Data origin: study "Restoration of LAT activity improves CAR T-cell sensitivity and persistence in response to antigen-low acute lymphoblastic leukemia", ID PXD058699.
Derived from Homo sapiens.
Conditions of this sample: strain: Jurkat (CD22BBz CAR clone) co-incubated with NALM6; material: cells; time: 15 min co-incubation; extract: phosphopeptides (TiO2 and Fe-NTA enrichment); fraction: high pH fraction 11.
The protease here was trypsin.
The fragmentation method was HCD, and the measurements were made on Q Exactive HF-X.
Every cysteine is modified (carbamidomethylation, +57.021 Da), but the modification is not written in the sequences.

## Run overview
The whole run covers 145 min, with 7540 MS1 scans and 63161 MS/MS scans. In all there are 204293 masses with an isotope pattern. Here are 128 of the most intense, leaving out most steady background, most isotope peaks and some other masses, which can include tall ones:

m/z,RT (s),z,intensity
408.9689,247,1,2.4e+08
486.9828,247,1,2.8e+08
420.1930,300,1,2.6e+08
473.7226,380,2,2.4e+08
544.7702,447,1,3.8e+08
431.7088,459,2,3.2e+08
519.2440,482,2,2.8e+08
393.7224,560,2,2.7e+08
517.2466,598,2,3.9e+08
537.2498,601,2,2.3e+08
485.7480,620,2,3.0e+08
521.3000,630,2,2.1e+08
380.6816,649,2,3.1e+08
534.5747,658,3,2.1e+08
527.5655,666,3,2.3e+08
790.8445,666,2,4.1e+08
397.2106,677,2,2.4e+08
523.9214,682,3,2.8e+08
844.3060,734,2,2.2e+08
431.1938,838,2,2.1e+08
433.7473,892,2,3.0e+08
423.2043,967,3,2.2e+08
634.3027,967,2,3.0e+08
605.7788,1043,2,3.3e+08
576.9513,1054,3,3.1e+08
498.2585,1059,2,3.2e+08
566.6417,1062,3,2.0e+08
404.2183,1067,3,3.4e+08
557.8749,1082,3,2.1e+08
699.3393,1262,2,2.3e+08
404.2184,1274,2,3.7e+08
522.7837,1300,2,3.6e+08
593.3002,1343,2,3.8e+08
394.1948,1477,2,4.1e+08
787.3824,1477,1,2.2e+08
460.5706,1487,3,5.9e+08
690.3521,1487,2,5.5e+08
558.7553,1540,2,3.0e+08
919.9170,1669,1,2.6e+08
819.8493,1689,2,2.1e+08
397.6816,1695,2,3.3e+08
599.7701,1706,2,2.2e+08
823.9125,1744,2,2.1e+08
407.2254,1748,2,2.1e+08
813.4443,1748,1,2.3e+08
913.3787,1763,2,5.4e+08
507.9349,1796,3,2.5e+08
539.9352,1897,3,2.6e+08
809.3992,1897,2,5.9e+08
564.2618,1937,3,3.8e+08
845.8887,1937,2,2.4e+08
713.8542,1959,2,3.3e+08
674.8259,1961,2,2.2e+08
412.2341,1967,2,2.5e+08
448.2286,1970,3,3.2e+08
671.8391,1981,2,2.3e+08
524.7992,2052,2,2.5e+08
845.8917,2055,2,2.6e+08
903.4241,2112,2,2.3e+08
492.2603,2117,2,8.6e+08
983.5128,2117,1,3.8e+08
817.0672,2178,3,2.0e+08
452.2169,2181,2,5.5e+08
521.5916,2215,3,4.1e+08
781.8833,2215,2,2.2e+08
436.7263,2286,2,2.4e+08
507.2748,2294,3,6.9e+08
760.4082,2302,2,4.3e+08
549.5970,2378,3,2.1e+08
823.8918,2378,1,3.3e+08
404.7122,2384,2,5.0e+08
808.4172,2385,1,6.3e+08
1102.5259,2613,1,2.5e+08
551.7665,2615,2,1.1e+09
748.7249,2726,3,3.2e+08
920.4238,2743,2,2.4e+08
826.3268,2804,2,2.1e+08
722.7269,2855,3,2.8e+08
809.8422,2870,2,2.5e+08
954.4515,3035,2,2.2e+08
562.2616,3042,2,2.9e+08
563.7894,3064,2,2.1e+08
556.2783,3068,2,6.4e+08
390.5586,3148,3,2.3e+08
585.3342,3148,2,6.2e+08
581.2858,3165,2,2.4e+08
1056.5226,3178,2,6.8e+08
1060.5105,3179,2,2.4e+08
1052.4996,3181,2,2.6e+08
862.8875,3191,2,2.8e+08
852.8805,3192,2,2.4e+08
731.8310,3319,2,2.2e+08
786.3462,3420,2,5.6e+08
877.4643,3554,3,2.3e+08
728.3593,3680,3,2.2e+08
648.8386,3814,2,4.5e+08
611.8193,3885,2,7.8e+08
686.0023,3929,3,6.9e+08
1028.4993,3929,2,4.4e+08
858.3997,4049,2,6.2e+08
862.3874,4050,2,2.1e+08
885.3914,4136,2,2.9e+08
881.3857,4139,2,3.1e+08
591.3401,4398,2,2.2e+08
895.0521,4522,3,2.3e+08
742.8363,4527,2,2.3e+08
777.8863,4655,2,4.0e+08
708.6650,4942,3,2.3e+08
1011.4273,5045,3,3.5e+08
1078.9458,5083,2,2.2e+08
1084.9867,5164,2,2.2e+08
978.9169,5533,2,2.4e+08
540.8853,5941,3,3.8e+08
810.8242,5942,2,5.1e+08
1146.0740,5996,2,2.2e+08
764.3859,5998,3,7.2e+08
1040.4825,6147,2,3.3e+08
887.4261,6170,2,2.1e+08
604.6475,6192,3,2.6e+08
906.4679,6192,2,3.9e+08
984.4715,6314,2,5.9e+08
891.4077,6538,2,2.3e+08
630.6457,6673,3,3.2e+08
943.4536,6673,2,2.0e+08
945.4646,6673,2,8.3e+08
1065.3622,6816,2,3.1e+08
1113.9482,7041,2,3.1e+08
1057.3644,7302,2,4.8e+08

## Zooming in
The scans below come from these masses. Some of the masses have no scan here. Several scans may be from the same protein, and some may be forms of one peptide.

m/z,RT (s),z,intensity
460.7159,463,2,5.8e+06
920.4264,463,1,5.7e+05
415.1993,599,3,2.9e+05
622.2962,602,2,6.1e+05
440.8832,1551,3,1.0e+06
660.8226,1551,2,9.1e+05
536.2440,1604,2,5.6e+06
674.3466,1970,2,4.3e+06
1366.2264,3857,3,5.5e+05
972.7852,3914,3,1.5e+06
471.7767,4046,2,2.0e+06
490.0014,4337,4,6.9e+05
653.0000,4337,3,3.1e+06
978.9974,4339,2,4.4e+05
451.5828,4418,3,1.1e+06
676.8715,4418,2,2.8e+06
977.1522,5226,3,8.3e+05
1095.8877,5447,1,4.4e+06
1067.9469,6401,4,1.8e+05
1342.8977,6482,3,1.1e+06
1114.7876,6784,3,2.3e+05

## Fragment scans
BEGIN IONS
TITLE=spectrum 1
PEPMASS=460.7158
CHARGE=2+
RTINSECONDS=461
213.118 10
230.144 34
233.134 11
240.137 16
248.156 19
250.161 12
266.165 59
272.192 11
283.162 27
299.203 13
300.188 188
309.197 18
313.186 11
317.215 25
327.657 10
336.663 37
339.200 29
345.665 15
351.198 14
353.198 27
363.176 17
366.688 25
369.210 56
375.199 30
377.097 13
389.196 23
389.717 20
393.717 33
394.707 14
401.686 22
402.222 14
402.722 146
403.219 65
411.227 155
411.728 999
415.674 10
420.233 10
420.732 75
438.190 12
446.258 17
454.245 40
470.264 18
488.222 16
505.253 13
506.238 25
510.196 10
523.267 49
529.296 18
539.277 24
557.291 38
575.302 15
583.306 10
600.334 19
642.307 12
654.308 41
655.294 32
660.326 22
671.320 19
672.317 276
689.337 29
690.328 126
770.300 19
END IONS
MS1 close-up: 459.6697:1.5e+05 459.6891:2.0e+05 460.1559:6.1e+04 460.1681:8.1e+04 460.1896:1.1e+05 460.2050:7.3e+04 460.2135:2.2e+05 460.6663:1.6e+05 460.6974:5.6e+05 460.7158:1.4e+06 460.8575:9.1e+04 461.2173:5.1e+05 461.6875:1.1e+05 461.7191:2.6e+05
Leading candidate: R[Label:13C(6)]HS[Phospho]TSDK[Label:2H(4)]
Est. probability: 98%
Interpreted peaks: y(2) +DK[Label:2H(4)] = 266.165, y(3) +S = 353.198, y(4) +T = 454.245, b(2) +R[Label:13C(6)]H = 300.188, b(6) = 770.300, y(2)-H2O = 248.156, y(5)-H3PO4 = 523.267, y(6)-H3PO4 = 660.326, b(2)-NH3 = 283.162, b(3)-H3PO4 = 369.210, b(5)-H3PO4 = 557.291, b(6)-H3PO4 = 672.317, b(6)-H3PO4++ = 336.663, a(2) = 272.192, prec-H3PO4++ = 411.728

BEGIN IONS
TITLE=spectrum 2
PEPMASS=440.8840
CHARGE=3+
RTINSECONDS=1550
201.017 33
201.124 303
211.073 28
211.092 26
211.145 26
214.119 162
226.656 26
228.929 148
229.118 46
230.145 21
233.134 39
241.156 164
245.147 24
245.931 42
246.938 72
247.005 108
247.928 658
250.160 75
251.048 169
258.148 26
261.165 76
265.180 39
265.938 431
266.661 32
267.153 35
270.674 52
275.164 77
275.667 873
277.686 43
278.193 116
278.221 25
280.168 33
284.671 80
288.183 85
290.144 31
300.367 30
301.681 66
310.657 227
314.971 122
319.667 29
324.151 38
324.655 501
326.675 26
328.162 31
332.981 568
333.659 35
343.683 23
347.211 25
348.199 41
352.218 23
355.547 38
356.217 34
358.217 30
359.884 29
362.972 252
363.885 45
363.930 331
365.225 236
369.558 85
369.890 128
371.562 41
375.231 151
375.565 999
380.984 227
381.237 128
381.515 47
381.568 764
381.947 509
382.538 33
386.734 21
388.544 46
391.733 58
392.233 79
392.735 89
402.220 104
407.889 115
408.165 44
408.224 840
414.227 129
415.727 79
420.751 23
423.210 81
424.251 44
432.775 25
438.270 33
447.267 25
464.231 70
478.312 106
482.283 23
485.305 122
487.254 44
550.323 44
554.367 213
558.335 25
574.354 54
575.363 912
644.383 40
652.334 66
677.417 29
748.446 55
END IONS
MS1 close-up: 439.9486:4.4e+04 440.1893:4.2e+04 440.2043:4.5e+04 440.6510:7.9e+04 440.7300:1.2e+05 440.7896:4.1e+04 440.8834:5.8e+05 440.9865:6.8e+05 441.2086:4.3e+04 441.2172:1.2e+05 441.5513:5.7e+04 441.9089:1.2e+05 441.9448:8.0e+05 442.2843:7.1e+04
Leading candidate: SR[Label:13C(6)]S[Phospho]R[Label:13C(6)]S[Phospho]PLSPR[Label:13C(6)]
Est. probability: 95%
Interpreted peaks: y(2) +PR[Label:13C(6)] = 278.193, y(3) +S = 365.225, y(4) +L = 478.312, y(5) +P = 575.363, y(5)++ = 288.183, b(2) +SR[Label:13C(6)] = 250.160, b(4)++ +S[Phospho]R[Label:13C(6)] = 290.144, y(2)-NH3 = 261.165, y(3)-H2O = 347.211, y(3)-NH3 = 348.199, y(5)-NH3 = 558.335, y(6)-H3PO4 = 644.383, y(8)-H3PO4++ = 487.254, b(2)-NH3 = 233.134, b(4)-H3PO4++ = 241.156, b(5)-H3PO4++ = 324.655, prec-H3PO4+++ = 408.224

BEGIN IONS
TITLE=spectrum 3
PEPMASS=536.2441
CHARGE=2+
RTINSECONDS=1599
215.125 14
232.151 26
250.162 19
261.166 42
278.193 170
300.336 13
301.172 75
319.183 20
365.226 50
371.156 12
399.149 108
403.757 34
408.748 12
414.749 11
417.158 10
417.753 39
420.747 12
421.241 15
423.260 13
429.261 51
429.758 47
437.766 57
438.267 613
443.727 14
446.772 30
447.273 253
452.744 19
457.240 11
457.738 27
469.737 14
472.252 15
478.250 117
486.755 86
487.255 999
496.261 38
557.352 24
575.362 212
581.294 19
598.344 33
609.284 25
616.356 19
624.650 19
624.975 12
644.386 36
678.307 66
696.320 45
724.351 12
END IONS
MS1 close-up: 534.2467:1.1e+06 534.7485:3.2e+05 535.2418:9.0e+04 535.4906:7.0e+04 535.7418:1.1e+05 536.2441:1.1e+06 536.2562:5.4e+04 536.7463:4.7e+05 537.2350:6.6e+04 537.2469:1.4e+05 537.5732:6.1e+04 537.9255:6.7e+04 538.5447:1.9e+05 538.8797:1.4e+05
Against scan 2, this peptide measures about 249.16 Da lighter. Shared peaks include scan 2's y(2), y(3) and y(5).
Leading candidate: S[Phospho]R[Label:13C(6)]S[Phospho]PLSPR[Label:13C(6)]
Est. probability: 98%
Interpreted peaks: y(2) +PR[Label:13C(6)] = 278.193, y(3) +S = 365.226, y(5) +PL = 575.362, y(7)++ +R[Label:13C(6)]S[Phospho] = 452.744, y(2)-NH3 = 261.166, y(5)-H2O = 557.352, y(6)-H3PO4 = 644.386, y(6)-H2O = 724.351, y(7)-H3PO4++ = 403.757, b(2)-H3PO4 = 232.151, b(3)-H3PO4 = 399.149, b(5)-H3PO4 = 609.284, b(6)-H3PO4 = 696.320, prec-H3PO4++ = 487.255

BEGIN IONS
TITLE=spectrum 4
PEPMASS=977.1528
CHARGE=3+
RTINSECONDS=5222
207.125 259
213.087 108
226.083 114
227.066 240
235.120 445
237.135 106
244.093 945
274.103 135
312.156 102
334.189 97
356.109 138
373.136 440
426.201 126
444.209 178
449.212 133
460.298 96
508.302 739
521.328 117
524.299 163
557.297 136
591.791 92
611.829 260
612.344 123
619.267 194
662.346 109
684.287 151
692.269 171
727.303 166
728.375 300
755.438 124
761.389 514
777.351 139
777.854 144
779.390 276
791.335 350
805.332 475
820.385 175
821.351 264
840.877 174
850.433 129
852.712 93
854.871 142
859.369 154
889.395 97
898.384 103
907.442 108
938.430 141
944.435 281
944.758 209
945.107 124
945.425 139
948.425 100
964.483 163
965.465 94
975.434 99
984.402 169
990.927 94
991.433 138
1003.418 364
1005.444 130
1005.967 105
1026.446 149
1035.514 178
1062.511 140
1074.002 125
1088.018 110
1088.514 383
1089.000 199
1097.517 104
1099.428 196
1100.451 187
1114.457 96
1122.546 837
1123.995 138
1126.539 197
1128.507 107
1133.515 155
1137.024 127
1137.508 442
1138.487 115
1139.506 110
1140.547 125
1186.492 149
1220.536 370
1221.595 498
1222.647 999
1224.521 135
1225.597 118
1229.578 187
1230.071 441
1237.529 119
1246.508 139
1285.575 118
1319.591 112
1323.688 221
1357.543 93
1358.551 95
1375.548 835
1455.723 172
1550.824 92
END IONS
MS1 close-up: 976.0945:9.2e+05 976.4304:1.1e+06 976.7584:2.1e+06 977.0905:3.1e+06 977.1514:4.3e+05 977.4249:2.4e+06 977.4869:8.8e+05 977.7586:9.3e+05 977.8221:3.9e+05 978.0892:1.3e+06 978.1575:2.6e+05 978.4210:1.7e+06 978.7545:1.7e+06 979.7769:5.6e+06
Leading candidate: S[Phospho]ISK[Label:2H(4)]DS[Phospho]LASNIVNLTPQNQPHPTATK[Label:2H(4)]
Est. probability: 35%
Lower-ranked matches: S[Phospho]IS[Phospho]K[Label:2H(4)]DSLASNIVNLTPQNQPHPTATK[Label:2H(4)] (prob. 30%); S[Phospho]ISK[Label:2H(4)]DSLAS[Phospho]NIVNLTPQNQPHPTATK[Label:2H(4)] (prob. 10%)
Interpreted peaks, taking the likeliest candidate: y(5) = 521.328, y(7) +PH = 755.438, y(11) = 1222.647, y(11)++ = 611.829, y(12) +T = 1323.688, y(12)++ = 662.346, y(14) +NL = 1550.824, b(19)++ = 1088.018, b(6)-H3PO4 = 684.287, b(11)-H3PO4++ = 591.791

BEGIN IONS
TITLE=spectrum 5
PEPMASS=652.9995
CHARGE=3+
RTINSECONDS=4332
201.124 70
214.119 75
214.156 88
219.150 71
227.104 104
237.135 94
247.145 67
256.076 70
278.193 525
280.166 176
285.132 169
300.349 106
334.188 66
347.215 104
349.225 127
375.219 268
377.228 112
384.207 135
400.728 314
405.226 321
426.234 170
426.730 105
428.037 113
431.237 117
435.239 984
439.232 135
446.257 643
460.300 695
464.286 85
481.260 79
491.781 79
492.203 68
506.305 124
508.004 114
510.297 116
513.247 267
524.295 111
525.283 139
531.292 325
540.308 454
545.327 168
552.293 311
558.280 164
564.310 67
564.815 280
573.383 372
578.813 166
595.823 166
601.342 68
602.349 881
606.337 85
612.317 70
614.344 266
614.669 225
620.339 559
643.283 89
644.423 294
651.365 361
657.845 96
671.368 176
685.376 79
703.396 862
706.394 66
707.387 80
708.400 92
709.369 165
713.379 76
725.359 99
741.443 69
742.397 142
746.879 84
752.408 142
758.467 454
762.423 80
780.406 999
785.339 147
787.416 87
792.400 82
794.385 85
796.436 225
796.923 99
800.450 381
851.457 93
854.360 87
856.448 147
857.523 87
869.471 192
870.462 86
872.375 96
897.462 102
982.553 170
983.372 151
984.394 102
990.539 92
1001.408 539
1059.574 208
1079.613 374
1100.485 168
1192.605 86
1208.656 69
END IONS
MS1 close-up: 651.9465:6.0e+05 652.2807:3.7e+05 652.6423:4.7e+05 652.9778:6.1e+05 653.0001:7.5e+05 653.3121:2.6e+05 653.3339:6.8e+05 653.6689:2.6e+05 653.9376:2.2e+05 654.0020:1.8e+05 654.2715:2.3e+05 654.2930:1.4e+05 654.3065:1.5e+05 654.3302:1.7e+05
Leading candidate: APVHFVEPLS[Phospho]PTGVAGHR[Label:13C(6)]
Est. probability: 99%
Interpreted peaks: y(3) +GHR[Label:13C(6)] = 375.219, y(4) +A = 446.257, y(5) +V = 545.327, y(6) +G = 602.349, y(7) +T = 703.396, y(8) +P = 800.450, y(8)++ = 400.728, b(4) = 405.226, b(5) +F = 552.293, b(6) +V = 651.365, b(7) +E = 780.406, b(8)++ +P = 439.232, b(9) +L = 990.539, y(9)-H3PO4 = 869.471, y(9)-H3PO4++ = 435.239, y(10)-H3PO4 = 982.553, y(10)-H3PO4++ = 491.781, y(11)-H3PO4 = 1079.613, y(11)-H3PO4++ = 540.308, y(12)-H3PO4 = 1208.656, y(15)-H3PO4++ = 796.436, b(10)-H3PO4 = 1059.574, b(11)-H3PO4++ = 578.813, b(13)-H3PO4++ = 657.845, b(14)-H3PO4++ = 707.387, a(4) = 377.228, a(7) = 752.408, prec-H3PO4+++ = 620.339, FV-CO internal = 219.150, EP internal = 227.104, VH internal = 237.135, FV internal = 247.145, PVH internal = 334.188, VHF internal = 384.207, PTGVA internal = 426.234, PVHF internal = 481.260, HFVE internal = 513.247, PVHFVE internal = 709.369

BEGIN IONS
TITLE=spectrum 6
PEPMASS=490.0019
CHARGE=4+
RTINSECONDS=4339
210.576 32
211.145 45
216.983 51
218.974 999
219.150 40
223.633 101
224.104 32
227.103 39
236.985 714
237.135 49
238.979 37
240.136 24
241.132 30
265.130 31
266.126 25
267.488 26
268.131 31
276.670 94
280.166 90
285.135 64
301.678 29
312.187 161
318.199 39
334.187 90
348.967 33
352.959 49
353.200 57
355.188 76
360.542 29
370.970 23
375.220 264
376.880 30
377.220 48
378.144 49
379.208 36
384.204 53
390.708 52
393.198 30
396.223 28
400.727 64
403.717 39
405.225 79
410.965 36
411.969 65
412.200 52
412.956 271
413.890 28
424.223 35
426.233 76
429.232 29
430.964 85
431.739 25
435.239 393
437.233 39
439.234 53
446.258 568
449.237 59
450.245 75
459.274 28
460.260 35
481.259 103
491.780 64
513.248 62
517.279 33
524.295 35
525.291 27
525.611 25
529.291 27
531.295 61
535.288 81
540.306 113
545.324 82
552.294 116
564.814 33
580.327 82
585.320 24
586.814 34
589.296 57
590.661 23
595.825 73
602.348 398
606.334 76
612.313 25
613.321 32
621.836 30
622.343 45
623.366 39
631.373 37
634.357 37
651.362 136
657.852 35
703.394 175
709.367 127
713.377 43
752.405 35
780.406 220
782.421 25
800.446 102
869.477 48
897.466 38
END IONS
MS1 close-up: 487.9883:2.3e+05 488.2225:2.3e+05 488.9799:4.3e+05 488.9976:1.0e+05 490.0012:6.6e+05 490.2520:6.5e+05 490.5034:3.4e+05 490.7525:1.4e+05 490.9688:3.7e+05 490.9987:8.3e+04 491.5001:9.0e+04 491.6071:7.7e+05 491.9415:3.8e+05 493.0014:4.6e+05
The same neutral mass as scan 5, at another charge and at about the same time. Shared peaks include scan 5's b(8)++, y(3), y(4), y(5), y(6), y(7), y(8) and y(8)++.
Leading candidate: APVHFVEPLS[Phospho]PTGVAGHR[Label:13C(6)]
Est. probability: 99%
Interpreted peaks: y(2) +HR[Label:13C(6)] = 318.199, y(3) +G = 375.220, y(4) +A = 446.258, y(4)++ = 223.633, y(5) +V = 545.324, y(6) +G = 602.348, y(6)++ = 301.678, y(7) +T = 703.394, y(8) +P = 800.446, y(8)++ = 400.727, y(8)+++ = 267.488, y(11)++ +PLS[Phospho] = 589.296, y(11)+++ = 393.198, b(4) = 405.225, b(5) +F = 552.294, b(6) +V = 651.362, b(7) +E = 780.406, b(7)++ = 390.708, b(8)++ +P = 439.234, y(4)-NH3 = 429.232, y(6)-NH3 = 585.320, y(9)-H3PO4 = 869.477, y(9)-H3PO4++ = 435.239, y(10)-H3PO4++ = 491.780, y(11)-H3PO4++ = 540.306, b(13)-H3PO4++ = 657.852, a(6) = 623.366, AGH internal = 266.126, PVH internal = 334.187, PLS[Phospho] internal = 378.144, VHF internal = 384.204, PTGVA internal = 426.233, PVHF internal = 481.259, HFVE internal = 513.248, PVHFV internal = 580.327, PVHFVE internal = 709.367

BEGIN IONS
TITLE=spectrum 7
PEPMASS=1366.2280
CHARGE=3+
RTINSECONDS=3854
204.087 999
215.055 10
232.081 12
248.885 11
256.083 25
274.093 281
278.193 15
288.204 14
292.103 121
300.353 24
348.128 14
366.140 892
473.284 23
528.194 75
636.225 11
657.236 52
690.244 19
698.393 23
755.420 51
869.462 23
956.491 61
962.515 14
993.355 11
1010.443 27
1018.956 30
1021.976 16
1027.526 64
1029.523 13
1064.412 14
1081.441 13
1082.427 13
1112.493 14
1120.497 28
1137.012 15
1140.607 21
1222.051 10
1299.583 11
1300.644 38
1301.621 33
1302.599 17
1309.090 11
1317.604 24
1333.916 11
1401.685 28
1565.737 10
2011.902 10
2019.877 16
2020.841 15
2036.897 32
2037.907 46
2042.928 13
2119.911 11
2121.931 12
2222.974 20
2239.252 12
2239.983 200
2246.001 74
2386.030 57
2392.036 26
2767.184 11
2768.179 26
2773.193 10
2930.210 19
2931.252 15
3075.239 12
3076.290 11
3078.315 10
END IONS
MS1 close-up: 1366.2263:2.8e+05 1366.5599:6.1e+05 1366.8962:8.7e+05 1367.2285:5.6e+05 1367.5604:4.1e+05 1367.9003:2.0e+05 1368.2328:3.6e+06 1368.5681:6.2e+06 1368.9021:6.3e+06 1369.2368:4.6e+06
Leading candidate: DDAGN[Glycan:HexNAc4Hex5Fuc1NeuAc1]YTCIASNGPQGQIR
Est. probability: 90%
Interpreted peaks: y(2) +IR = 288.204, y(4) +GQ = 473.284, y(6) +PQ = 698.393, y(7) +G = 755.420, y(8) +N = 869.462, y(9) +S = 956.491, y(10) +A = 1027.526, y(11) +I = 1140.607, y(12) +C = 1300.644, y(13) +T = 1401.685, b(6) = 636.225, b(10) = 1081.441, b(9)-NH3 = 993.355, b(10)-NH3 = 1064.412, ox HexNAc = 204.087, ox NeuAc-H2O = 274.093, ox NeuAc = 292.103, ox HexHexNAc = 366.140, ox Hex2HexNAc = 528.194, ox HexHexNAcNeuAc = 657.236, Y0++ = 1018.956, Y1++ = 1120.497, Y2++ = 1222.051, Y0 = 2036.897, Y1 = 2239.983, Y1+Fuc = 2386.030, Y4 = 2767.184, Y0 isotope = 2037.907, Y4 isotope = 2768.179

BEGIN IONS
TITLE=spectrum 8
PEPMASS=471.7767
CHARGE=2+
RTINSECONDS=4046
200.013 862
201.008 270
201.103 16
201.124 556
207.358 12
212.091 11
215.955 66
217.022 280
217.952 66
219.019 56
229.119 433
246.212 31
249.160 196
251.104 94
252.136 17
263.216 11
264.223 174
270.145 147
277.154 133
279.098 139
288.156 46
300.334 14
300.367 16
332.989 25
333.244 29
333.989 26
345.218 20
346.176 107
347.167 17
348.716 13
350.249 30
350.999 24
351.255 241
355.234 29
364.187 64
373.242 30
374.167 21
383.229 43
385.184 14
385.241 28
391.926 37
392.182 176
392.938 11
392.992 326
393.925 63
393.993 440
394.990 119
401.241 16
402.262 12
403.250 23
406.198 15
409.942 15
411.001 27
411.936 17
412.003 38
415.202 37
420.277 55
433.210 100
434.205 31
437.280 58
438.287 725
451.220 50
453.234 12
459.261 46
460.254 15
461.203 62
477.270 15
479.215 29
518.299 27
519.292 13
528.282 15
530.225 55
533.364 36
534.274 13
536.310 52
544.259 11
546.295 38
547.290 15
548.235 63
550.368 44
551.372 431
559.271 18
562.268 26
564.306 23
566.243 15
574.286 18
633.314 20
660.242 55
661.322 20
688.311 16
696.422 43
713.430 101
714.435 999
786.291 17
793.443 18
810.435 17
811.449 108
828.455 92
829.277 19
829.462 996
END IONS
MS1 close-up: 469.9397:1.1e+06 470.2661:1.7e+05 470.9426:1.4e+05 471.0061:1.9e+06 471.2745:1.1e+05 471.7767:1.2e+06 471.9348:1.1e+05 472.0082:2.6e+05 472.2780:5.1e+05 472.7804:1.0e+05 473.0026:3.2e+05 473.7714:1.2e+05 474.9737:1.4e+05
Leading candidate: LDYLSSLK[Label:2H(4)]
Est. probability: 99%
Interpreted peaks: y(2) +LK[Label:2H(4)] = 264.223, y(3) +S = 351.255, y(4) +S = 438.287, y(5) +L = 551.372, y(6) +Y = 714.435, y(7) +D = 829.462, b(2) +LD = 229.119, b(3) +Y = 392.182, y(2)-H2O = 246.212, y(3)-H2O = 333.244, y(4)-H2O = 420.277, y(5)-H2O = 533.364, y(6)-H2O = 696.422, y(6)-H2O++ = 348.716, y(7)-H2O = 811.449, b(5)-H2O = 574.286, b(6)-H2O = 661.322, a(2) = 201.124, a(3) = 364.187, YL-CO internal = 249.160, DY-CO internal = 251.104, LSS-H2O internal = 270.145, YL internal = 277.154, DY internal = 279.098, LSS internal = 288.156, LSSL internal = 401.241, YLSS internal = 451.220, DYLS internal = 479.215

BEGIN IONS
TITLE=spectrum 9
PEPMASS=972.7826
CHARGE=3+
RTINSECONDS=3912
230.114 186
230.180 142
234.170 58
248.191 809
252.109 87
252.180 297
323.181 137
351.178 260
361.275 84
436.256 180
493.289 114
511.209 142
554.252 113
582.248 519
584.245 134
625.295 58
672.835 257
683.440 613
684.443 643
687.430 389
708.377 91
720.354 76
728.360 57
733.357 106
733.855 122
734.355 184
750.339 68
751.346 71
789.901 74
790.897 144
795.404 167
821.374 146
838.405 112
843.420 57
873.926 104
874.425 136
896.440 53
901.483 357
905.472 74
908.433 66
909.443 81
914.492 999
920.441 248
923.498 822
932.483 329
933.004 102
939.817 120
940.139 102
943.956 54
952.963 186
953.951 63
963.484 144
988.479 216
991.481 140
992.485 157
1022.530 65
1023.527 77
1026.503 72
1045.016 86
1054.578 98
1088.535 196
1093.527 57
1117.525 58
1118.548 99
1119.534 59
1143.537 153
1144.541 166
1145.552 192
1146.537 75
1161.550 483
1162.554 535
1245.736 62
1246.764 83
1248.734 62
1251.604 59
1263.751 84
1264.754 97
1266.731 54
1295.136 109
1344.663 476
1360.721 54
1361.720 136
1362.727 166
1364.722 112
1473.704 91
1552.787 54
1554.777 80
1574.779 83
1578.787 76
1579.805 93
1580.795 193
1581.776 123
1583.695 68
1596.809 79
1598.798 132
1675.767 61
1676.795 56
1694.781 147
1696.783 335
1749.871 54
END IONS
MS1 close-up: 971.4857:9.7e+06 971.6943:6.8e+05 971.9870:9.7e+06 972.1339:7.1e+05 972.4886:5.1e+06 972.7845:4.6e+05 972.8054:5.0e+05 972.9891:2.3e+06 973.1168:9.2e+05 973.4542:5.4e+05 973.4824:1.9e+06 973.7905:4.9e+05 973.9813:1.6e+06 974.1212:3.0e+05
Leading candidate: TQS[Phospho]GSSLSLASAATTEPESVHSGGTPSQR[Label:13C(6)]
Est. probability: 40%
Lower-ranked matches: TQSGS[Phospho]SLSLASAATTEPESVHSGGTPSQR[Label:13C(6)] (prob. 35%); TQSGSS[Phospho]LSLASAATTEPESVHSGGTPSQR[Label:13C(6)] (prob. 20%)
Interpreted peaks, taking the likeliest candidate: y(4) = 493.289, y(7) +GGT = 708.377, y(8) +S = 795.404, y(13) = 1344.663, y(13)++ = 672.835, y(14) +E = 1473.704, y(15) +T = 1574.779, y(16)++ +T = 838.405, y(17)++ +A = 873.926, y(18)++ +A = 909.443, y(19)++ +S = 952.963, y(20)++ +A = 988.479, y(21)++ +L = 1045.016, y(22)++ +S = 1088.535, b(2) +TQ = 230.114, y(14)-H2O++ = 728.360, y(19)-H2O++ = 943.956, y(26)-H2O++ = 1251.604, y(27)-H3PO4++ = 1295.136, b(9)-H3PO4 = 843.420, prec-H3PO4+++ = 940.139, y(17)++ isotope = 874.425

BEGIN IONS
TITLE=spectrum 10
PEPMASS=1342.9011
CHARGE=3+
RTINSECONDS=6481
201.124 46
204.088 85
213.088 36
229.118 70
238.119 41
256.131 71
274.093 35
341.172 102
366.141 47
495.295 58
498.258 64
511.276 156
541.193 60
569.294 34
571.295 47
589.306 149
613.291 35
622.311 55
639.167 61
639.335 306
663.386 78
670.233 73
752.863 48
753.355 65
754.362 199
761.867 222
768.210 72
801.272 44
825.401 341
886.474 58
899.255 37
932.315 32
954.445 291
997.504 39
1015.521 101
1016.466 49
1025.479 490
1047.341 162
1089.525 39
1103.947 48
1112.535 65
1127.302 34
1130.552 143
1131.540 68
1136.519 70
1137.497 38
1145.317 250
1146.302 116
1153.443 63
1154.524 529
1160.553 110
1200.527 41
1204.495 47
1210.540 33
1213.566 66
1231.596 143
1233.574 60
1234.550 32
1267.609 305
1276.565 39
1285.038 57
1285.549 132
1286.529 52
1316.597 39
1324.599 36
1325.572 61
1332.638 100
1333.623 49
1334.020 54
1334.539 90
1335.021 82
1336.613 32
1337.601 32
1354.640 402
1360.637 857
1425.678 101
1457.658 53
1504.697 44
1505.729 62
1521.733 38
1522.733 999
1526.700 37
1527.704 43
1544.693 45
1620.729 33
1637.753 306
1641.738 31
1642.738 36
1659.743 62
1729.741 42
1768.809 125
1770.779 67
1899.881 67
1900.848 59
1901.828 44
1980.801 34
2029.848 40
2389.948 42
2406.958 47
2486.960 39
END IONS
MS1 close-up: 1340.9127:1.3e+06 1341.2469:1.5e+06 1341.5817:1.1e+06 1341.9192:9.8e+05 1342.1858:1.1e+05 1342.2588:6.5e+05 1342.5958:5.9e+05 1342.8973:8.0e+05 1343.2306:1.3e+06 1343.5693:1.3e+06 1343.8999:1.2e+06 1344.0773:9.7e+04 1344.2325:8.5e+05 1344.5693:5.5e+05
Leading candidate: EAPER[Label:13C(6)]PSLEDTEPSDS[Phospho]GDEMMDPASLEAEADQGLCR[Label:13C(6)]
Est. probability: 80%
Lower-ranked matches: EAPER[Label:13C(6)]PSLEDTEPS[Phospho]DSGDEMMDPASLEAEADQGLCR[Label:13C(6)] (prob. 15%)
Interpreted peaks, taking the likeliest candidate: y(2) +CR[Label:13C(6)] = 341.172, y(4) +GL = 511.276, y(5) +Q = 639.335, y(6) +D = 754.362, y(7) +A = 825.401, y(8) +E = 954.445, y(9) +A = 1025.479, y(10) +E = 1154.524, y(11) +L = 1267.609, y(12) +S = 1354.640, y(13) +A = 1425.678, y(14) +P = 1522.733, y(14)++ = 761.867, y(15) +D = 1637.753, y(16) +M = 1768.809, y(24)++ = 1334.020, b(5) = 589.306, b(8) +PSL = 886.474, b(9) +E = 1015.521, b(10) +D = 1130.552, b(11) +T = 1231.596, b(12) +E = 1360.637, b(15) +PSD = 1659.743, b(21) = 2389.948, y(5)-NH3 = 622.311, y(10)-H2O = 1136.519, y(10)-NH3 = 1137.497, y(12)-H2O = 1336.613, y(12)-NH3 = 1337.601, y(14)-H2O++ = 752.863, y(14)-NH3++ = 753.355, y(15)-NH3 = 1620.729, y(24)-H3PO4++ = 1285.038, b(5)-H2O = 571.295, b(9)-H2O = 997.504, b(10)-H2O = 1112.535, b(14)-H2O = 1526.700, b(14)-NH3 = 1527.704, b(15)-H2O = 1641.738, b(15)-NH3 = 1642.738, b(18)-H2O = 1980.801, b(19)-H3PO4 = 2029.848, b(22)-H3PO4 = 2406.958, b(22)-H2O = 2486.960, a(12) = 1332.638, SL internal = 201.124, DP internal = 213.088, PAS-H2O internal = 238.119, PAS internal = 256.131, PASLE internal = 498.258, PASLEA internal = 569.294, PSDS[Phospho]GD internal = 639.167, y(24)-H3PO4++ isotope = 1285.549

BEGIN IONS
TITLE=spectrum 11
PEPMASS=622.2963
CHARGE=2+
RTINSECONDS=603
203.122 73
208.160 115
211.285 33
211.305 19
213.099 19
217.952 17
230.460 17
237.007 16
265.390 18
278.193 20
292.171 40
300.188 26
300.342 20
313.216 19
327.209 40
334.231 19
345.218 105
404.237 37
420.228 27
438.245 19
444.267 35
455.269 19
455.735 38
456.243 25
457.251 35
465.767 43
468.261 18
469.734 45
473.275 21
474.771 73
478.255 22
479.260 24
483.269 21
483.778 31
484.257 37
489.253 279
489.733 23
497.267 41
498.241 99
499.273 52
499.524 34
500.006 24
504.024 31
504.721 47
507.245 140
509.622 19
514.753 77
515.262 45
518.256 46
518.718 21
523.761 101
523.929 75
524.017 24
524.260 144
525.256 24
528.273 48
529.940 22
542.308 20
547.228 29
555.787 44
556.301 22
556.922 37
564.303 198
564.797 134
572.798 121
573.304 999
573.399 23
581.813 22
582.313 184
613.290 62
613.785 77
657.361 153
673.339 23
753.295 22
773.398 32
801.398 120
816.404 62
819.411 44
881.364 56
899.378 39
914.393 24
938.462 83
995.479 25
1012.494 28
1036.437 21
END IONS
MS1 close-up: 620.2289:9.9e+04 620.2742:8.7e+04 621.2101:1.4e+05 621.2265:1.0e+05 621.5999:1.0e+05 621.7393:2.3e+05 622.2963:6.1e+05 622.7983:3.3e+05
Leading candidate: R[Label:13C(6)]EQS[Phospho]PSQHGK[Label:2H(4)]
Est. probability: 99%
Interpreted peaks: y(2) +GK[Label:2H(4)] = 208.160, y(3) +H = 345.218, y(4) +Q = 473.275, y(6) +PS = 657.361, b(2) +R[Label:13C(6)]E = 292.171, b(3) +Q = 420.228, b(7) = 899.378, b(8) +H = 1036.437, b(8)++ = 518.718, b(9)++ +G = 547.228, y(3)-H2O = 327.209, y(4)-H2O = 455.269, b(4)-H3PO4 = 489.253, b(6)-H3PO4 = 673.339, b(6)-H2O = 753.295, b(7)-H3PO4 = 801.398, b(7)-H2O = 881.364, b(8)-H3PO4 = 938.462, b(8)-H3PO4++ = 469.734, b(9)-H3PO4 = 995.479, b(9)-H3PO4++ = 498.241, prec-H3PO4++ = 573.304, prec-H2O++ = 613.290, prec-NH3++ = 613.785

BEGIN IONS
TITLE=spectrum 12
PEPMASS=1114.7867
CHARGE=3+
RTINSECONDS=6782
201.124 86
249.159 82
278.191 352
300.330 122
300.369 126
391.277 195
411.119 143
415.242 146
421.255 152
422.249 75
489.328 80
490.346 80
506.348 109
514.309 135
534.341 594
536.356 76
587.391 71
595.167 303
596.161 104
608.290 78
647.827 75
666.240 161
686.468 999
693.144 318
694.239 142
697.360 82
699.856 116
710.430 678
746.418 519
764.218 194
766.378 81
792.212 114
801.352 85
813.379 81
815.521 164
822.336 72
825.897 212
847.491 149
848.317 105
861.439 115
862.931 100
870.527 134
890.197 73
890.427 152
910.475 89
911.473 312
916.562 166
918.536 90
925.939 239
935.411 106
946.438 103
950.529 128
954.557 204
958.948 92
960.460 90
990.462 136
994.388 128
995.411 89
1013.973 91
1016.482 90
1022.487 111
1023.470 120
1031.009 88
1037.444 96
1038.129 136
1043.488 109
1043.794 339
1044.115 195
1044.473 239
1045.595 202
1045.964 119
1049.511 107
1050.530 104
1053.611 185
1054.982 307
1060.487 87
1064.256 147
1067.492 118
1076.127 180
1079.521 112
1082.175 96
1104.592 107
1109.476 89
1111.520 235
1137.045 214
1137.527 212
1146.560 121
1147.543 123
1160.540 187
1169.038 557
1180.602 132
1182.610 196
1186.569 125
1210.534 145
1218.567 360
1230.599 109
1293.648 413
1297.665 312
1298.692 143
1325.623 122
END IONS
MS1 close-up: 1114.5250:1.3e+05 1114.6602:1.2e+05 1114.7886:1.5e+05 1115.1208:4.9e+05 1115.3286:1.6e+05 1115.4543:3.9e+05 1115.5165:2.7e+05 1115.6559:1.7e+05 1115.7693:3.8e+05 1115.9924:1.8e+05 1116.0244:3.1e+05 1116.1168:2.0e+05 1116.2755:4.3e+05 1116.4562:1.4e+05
Leading candidate: QDS[Phospho]DS[Phospho]DVVDIEEAEHDFM[Oxidation]GEAHPVVFSR[Label:13C(6)]
Est. probability: 99%
Interpreted peaks: y(3) +FSR[Label:13C(6)] = 415.242, y(4) +V = 514.309, y(6) +PV = 710.430, y(7) +H = 847.491, y(8) +A = 918.536, y(10) +GE = 1104.592, y(12)++ +FM[Oxidation] = 699.856, y(14)++ +HD = 825.897, y(15)++ +E = 890.427, y(16)++ +A = 925.939, y(17)++ +E = 990.462, y(18)++ +E = 1054.982, y(19)++ +I = 1111.520, y(20)++ +D = 1169.038, y(21)++ +V = 1218.567, y(23)++ +DV = 1325.623, y(18)-H2O++ = 1045.964, y(19)-CH4SO++ = 1079.521, y(20)-CH4SO++ = 1137.045, y(20)-NH3++ = 1160.540, y(21)-CH4SO++ = 1186.569, b(7)-NH3 = 890.197

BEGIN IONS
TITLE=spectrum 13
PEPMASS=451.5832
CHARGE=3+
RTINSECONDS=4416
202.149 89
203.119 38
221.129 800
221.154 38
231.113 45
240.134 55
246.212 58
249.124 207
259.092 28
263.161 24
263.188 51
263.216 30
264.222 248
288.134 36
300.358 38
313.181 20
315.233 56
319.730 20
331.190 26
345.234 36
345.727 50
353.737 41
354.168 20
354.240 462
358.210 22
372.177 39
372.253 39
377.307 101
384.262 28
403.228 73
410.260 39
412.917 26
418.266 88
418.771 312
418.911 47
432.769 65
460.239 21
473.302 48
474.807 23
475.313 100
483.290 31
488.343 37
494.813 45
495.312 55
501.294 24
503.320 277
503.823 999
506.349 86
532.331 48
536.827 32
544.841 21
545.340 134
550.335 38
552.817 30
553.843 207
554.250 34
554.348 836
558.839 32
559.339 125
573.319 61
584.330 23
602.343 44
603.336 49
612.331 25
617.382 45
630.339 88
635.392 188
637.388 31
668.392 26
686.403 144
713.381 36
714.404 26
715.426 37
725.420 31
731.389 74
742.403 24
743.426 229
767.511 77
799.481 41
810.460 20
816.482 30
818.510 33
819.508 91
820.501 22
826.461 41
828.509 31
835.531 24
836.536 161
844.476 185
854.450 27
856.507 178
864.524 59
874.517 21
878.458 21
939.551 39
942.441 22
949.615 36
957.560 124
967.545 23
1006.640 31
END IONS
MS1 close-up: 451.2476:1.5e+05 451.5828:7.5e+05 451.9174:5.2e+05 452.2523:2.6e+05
Leading candidate: FTGLS[Phospho]K[Label:2H(4)]EELLK[Label:2H(4)]
Est. probability: 99%
Interpreted peaks: y(2) +LK[Label:2H(4)] = 264.222, y(3) +L = 377.307, y(4) +E = 506.349, y(5) +E = 635.392, y(6) +K[Label:2H(4)] = 767.511, y(6)++ = 384.262, y(9)++ +GLS[Phospho] = 552.817, y(10)++ +T = 603.336, b(2) +FT = 249.124, y(2)-H2O = 246.212, y(4)-H2O = 488.343, y(5)-H2O = 617.382, y(7)-H3PO4 = 836.536, y(7)-H3PO4++ = 418.771, y(8)-H3PO4 = 949.615, y(8)-H3PO4++ = 475.313, y(9)-H3PO4 = 1006.640, y(9)-H3PO4++ = 503.823, y(10)-H3PO4++ = 554.348, b(2)-H2O = 231.113, b(3)-H2O = 288.134, b(8)-H3PO4 = 878.458, a(2) = 221.129, EE internal = 259.092, EEL-H2O internal = 354.168, EEL internal = 372.177

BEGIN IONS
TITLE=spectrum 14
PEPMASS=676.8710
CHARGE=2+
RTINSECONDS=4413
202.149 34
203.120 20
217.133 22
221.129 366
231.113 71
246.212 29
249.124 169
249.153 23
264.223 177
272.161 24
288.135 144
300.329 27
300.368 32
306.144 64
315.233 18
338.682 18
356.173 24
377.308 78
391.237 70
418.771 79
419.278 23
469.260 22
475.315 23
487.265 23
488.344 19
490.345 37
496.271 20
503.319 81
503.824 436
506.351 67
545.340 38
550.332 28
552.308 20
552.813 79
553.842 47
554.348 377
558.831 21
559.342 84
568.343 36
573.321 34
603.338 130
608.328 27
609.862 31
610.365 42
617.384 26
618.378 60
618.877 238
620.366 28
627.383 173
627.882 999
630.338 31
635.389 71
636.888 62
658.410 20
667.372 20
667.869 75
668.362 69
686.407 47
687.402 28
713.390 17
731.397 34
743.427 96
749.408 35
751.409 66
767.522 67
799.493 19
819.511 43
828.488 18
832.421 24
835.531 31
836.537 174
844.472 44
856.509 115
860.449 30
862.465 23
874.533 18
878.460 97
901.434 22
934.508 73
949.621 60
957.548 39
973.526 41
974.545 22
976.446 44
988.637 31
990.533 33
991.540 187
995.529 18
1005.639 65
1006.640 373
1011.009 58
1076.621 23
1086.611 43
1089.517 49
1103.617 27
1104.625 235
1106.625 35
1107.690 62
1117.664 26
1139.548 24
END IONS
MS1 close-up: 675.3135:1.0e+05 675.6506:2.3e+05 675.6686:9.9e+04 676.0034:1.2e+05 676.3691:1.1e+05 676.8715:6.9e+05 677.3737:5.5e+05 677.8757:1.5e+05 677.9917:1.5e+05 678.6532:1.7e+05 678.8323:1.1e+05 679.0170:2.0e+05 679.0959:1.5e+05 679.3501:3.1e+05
The same neutral mass as scan 13, in a different charge state and at about the same time. The peaks in common include scan 13's b(2), y(2), y(3), y(4), y(5), y(6), y(9)++ and y(10)++.
Leading candidate: FTGLS[Phospho]K[Label:2H(4)]EELLK[Label:2H(4)]
Est. probability: 99%
Interpreted peaks: y(2) +LK[Label:2H(4)] = 264.223, y(3) +L = 377.308, y(4) +E = 506.351, y(5) +E = 635.389, y(6) +K[Label:2H(4)] = 767.522, y(7) +S[Phospho] = 934.508, y(9) +GL = 1104.625, y(9)++ = 552.813, y(10)++ +T = 603.338, b(2) +FT = 249.124, b(3) +G = 306.144, b(8) = 976.446, b(9) +L = 1089.517, y(2)-H2O = 246.212, y(4)-H2O = 488.344, y(5)-H2O = 617.384, y(7)-H3PO4 = 836.537, y(7)-H3PO4++ = 418.771, y(8)-H3PO4 = 949.621, y(8)-H3PO4++ = 475.315, y(9)-H3PO4 = 1006.640, y(9)-H2O = 1086.611, y(9)-H3PO4++ = 503.824, y(10)-H3PO4 = 1107.690, y(10)-H3PO4++ = 554.348, b(2)-H2O = 231.113, b(3)-H2O = 288.135, b(6)-H3PO4 = 620.366, b(7)-H3PO4 = 749.408, b(8)-H3PO4 = 878.460, b(9)-H3PO4 = 991.540, b(9)-H3PO4++ = 496.271, a(2) = 221.129, prec-H3PO4++ = 627.882, prec-H2O++ = 667.869, prec-NH3++ = 668.362, TGL internal = 272.161

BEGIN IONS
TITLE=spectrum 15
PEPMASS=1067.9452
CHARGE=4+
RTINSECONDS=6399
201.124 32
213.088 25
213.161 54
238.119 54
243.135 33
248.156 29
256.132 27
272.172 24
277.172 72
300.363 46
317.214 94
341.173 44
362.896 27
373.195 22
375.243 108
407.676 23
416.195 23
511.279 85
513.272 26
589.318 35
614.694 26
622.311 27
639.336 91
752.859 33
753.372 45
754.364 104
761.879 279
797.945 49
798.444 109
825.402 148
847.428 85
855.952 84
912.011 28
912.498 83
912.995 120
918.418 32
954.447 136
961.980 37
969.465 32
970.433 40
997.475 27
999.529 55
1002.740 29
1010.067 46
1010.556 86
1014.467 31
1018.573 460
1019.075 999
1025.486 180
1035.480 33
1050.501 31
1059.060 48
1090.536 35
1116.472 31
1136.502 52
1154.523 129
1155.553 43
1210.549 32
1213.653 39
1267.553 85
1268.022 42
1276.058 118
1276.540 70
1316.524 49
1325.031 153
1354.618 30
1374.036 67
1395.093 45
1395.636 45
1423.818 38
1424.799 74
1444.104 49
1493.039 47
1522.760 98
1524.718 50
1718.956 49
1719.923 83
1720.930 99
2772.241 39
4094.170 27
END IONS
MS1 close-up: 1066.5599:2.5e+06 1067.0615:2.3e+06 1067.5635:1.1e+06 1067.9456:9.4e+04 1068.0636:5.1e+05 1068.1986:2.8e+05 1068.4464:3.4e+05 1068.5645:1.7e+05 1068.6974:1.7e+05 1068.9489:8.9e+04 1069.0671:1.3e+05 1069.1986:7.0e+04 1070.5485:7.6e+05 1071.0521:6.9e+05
Leading candidate: R[Label:13C(6)]EAPER[Label:13C(6)]PSLEDTEPS[Phospho]DS[Phospho]GDEMMDPASLEAEADQGLCR[Label:13C(6)]
Est. probability: 30%
Lower-ranked matches: R[Label:13C(6)]EAPER[Label:13C(6)]PSLEDTEPSDS[Phospho]GDEMMDPAS[Phospho]LEAEADQGLCR[Label:13C(6)] (prob. 25%); R[Label:13C(6)]EAPER[Label:13C(6)]PSLEDTEPS[Phospho]DSGDEMMDPAS[Phospho]LEAEADQGLCR[Label:13C(6)] (prob. 25%)
Interpreted peaks, taking the likeliest candidate: y(2) +CR[Label:13C(6)] = 341.173, y(4) +GL = 511.279, y(5) +Q = 639.336, y(6) +D = 754.364, y(7) +A = 825.402, y(8) +E = 954.447, y(9) +A = 1025.486, y(10) +E = 1154.523, y(12) +SL = 1354.618, b(10)++ = 589.318, b(13) +DTE = 1522.760, b(13)++ = 761.879, b(22)++ = 1316.524, b(23)++ +D = 1374.036, y(5)-NH3 = 622.311, y(10)-H2O = 1136.502, y(14)-H2O++ = 752.859, b(13)-NH3++ = 753.372, b(23)-H3PO4++ = 1325.031, PAS-H2O internal = 238.119, PAS internal = 256.132

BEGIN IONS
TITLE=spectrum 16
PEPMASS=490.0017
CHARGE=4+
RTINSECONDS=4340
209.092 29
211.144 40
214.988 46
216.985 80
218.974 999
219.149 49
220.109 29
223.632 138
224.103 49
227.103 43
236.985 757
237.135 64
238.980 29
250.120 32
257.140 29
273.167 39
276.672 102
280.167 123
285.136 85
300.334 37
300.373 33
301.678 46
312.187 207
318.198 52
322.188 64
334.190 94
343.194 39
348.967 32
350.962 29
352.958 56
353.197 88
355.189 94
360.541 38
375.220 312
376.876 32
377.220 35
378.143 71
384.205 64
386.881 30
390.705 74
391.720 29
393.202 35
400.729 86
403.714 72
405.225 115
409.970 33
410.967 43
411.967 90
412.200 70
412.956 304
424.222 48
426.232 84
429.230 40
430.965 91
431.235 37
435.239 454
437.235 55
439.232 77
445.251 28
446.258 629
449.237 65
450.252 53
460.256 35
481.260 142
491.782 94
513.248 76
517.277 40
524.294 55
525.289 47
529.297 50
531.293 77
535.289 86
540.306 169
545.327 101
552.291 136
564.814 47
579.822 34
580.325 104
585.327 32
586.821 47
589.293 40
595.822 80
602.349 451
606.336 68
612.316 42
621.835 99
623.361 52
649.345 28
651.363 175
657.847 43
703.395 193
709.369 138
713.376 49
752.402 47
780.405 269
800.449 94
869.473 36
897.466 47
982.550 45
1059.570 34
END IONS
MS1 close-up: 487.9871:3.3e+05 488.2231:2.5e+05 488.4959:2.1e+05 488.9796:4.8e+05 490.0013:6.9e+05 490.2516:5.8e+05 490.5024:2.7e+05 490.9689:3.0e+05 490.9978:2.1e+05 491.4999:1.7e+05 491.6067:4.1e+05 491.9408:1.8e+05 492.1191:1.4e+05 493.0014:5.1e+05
The same precursor as scan 6 and at about the same time. Recurring here: that scan's y(5), y(6), y(6)++, y(7), y(8), y(8)++, y(11)++ and y(11)+++.
Leading candidate: APVHFVEPLS[Phospho]PTGVAGHR[Label:13C(6)]
Est. probability: 99%
Interpreted peaks: y(2) +HR[Label:13C(6)] = 318.198, y(3) +G = 375.220, y(4) +A = 446.258, y(4)++ = 223.632, y(5) +V = 545.327, y(5)++ = 273.167, y(6) +G = 602.349, y(6)++ = 301.678, y(7) +T = 703.395, y(8) +P = 800.449, y(8)++ = 400.729, y(11)++ +PLS[Phospho] = 589.293, y(11)+++ = 393.202, b(4) = 405.225, b(5) +F = 552.291, b(6) +V = 651.363, b(7) +E = 780.405, b(7)++ = 390.705, b(8)++ +P = 439.232, y(4)-NH3 = 429.230, y(6)-NH3 = 585.327, y(7)-H2O++ = 343.194, y(8)-H2O++ = 391.720, y(9)-H3PO4 = 869.473, y(9)-H3PO4++ = 435.239, y(10)-H3PO4 = 982.550, y(10)-H3PO4++ = 491.782, y(11)-H3PO4++ = 540.306, b(10)-H3PO4 = 1059.570, b(13)-H3PO4++ = 657.847, PVH internal = 334.190, PLS[Phospho] internal = 378.143, VHF internal = 384.205, PVHF internal = 481.260, HFVE internal = 513.248, PVHFV internal = 580.325, PVHFVE internal = 709.369

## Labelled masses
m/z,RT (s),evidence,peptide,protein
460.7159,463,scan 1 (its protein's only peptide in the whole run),R[Label:13C(6)]HS[Phospho]TSDK[Label:2H(4)],PTK7 (rests on one peptide)
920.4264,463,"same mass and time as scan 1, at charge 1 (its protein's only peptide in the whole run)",R[Label:13C(6)]HS[Phospho]TSDK[Label:2H(4)],PTK7 (rests on one peptide)
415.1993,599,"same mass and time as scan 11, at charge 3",R[Label:13C(6)]EQS[Phospho]PSQHGK[Label:2H(4)],CAMSAP1
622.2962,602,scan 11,R[Label:13C(6)]EQS[Phospho]PSQHGK[Label:2H(4)],CAMSAP1
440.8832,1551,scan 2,SR[Label:13C(6)]S[Phospho]R[Label:13C(6)]S[Phospho]PLSPR[Label:13C(6)],NSMCE4A
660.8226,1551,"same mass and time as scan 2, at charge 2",SR[Label:13C(6)]S[Phospho]R[Label:13C(6)]S[Phospho]PLSPR[Label:13C(6)],NSMCE4A
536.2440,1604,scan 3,S[Phospho]R[Label:13C(6)]S[Phospho]PLSPR[Label:13C(6)],NSMCE4A
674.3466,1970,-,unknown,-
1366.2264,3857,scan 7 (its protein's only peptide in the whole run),DDAGN[Glycan:HexNAc4Hex5Fuc1NeuAc1]YTCIASNGPQGQIR,PTK7 (rests on one peptide)
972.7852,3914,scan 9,TQS[Phospho]GSSLSLASAATTEPESVHSGGTPSQR[Label:13C(6)] (site uncertain),CAMSAP1
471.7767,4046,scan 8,LDYLSSLK[Label:2H(4)],SLC3A2
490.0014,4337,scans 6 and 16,APVHFVEPLS[Phospho]PTGVAGHR[Label:13C(6)],CAMSAP1
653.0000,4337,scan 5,APVHFVEPLS[Phospho]PTGVAGHR[Label:13C(6)],CAMSAP1
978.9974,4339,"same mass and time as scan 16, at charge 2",APVHFVEPLS[Phospho]PTGVAGHR[Label:13C(6)],CAMSAP1
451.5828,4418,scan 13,FTGLS[Phospho]K[Label:2H(4)]EELLK[Label:2H(4)],SLC3A2
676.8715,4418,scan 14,FTGLS[Phospho]K[Label:2H(4)]EELLK[Label:2H(4)],SLC3A2
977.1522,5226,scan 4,S[Phospho]ISK[Label:2H(4)]DS[Phospho]LASNIVNLTPQNQPHPTATK[Label:2H(4)] (only a guess),"CAMSAP1, if the peptide is right"
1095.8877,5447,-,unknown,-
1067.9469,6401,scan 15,R[Label:13C(6)]EAPER[Label:13C(6)]PSLEDTEPS[Phospho]DS[Phospho]GDEMMDPASLEAEADQGLCR[Label:13C(6)] (only a guess),"NSMCE4A, if the peptide is right"
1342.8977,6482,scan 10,EAPER[Label:13C(6)]PSLEDTEPSDS[Phospho]GDEMMDPASLEAEADQGLCR[Label:13C(6)] (site uncertain),NSMCE4A
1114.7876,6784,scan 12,QDS[Phospho]DS[Phospho]DVVDIEEAEHDFM[Oxidation]GEAHPVVFSR[Label:13C(6)],CAMSAP1

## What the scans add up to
- Scans 1 and 7: 2 peptides of Inactive tyrosine-protein kinase 7 (PTK7, Q13308). These scans cover residues 563-581 and 782-788 of its 1070 residues.
- Scans 2, 3 and 10: 3 peptides of Non-structural maintenance of chromosomes element 4 homolog A (NSMCE4A, Q9NXX6). These scans cover residues 28-37 and 48-83 of its 385 residues. Scan 15 may belong here too.
- Scans 5, 6, 9, 11, 12 and 16: 4 peptides of Calmodulin-regulated spectrin-associated protein 1 (CAMSAP1, Q5T5Y3). These scans cover residues 736-763, 859-868, 1071-1088 and 1396-1424 of its 1602 residues. Scan 4 may belong here too.
- Scans 8, 13 and 14: 2 peptides of Amino acid transporter heavy chain SLC3A2 (SLC3A2, P08195). These scans cover residues 161-171 and 248-255 of its 630 residues.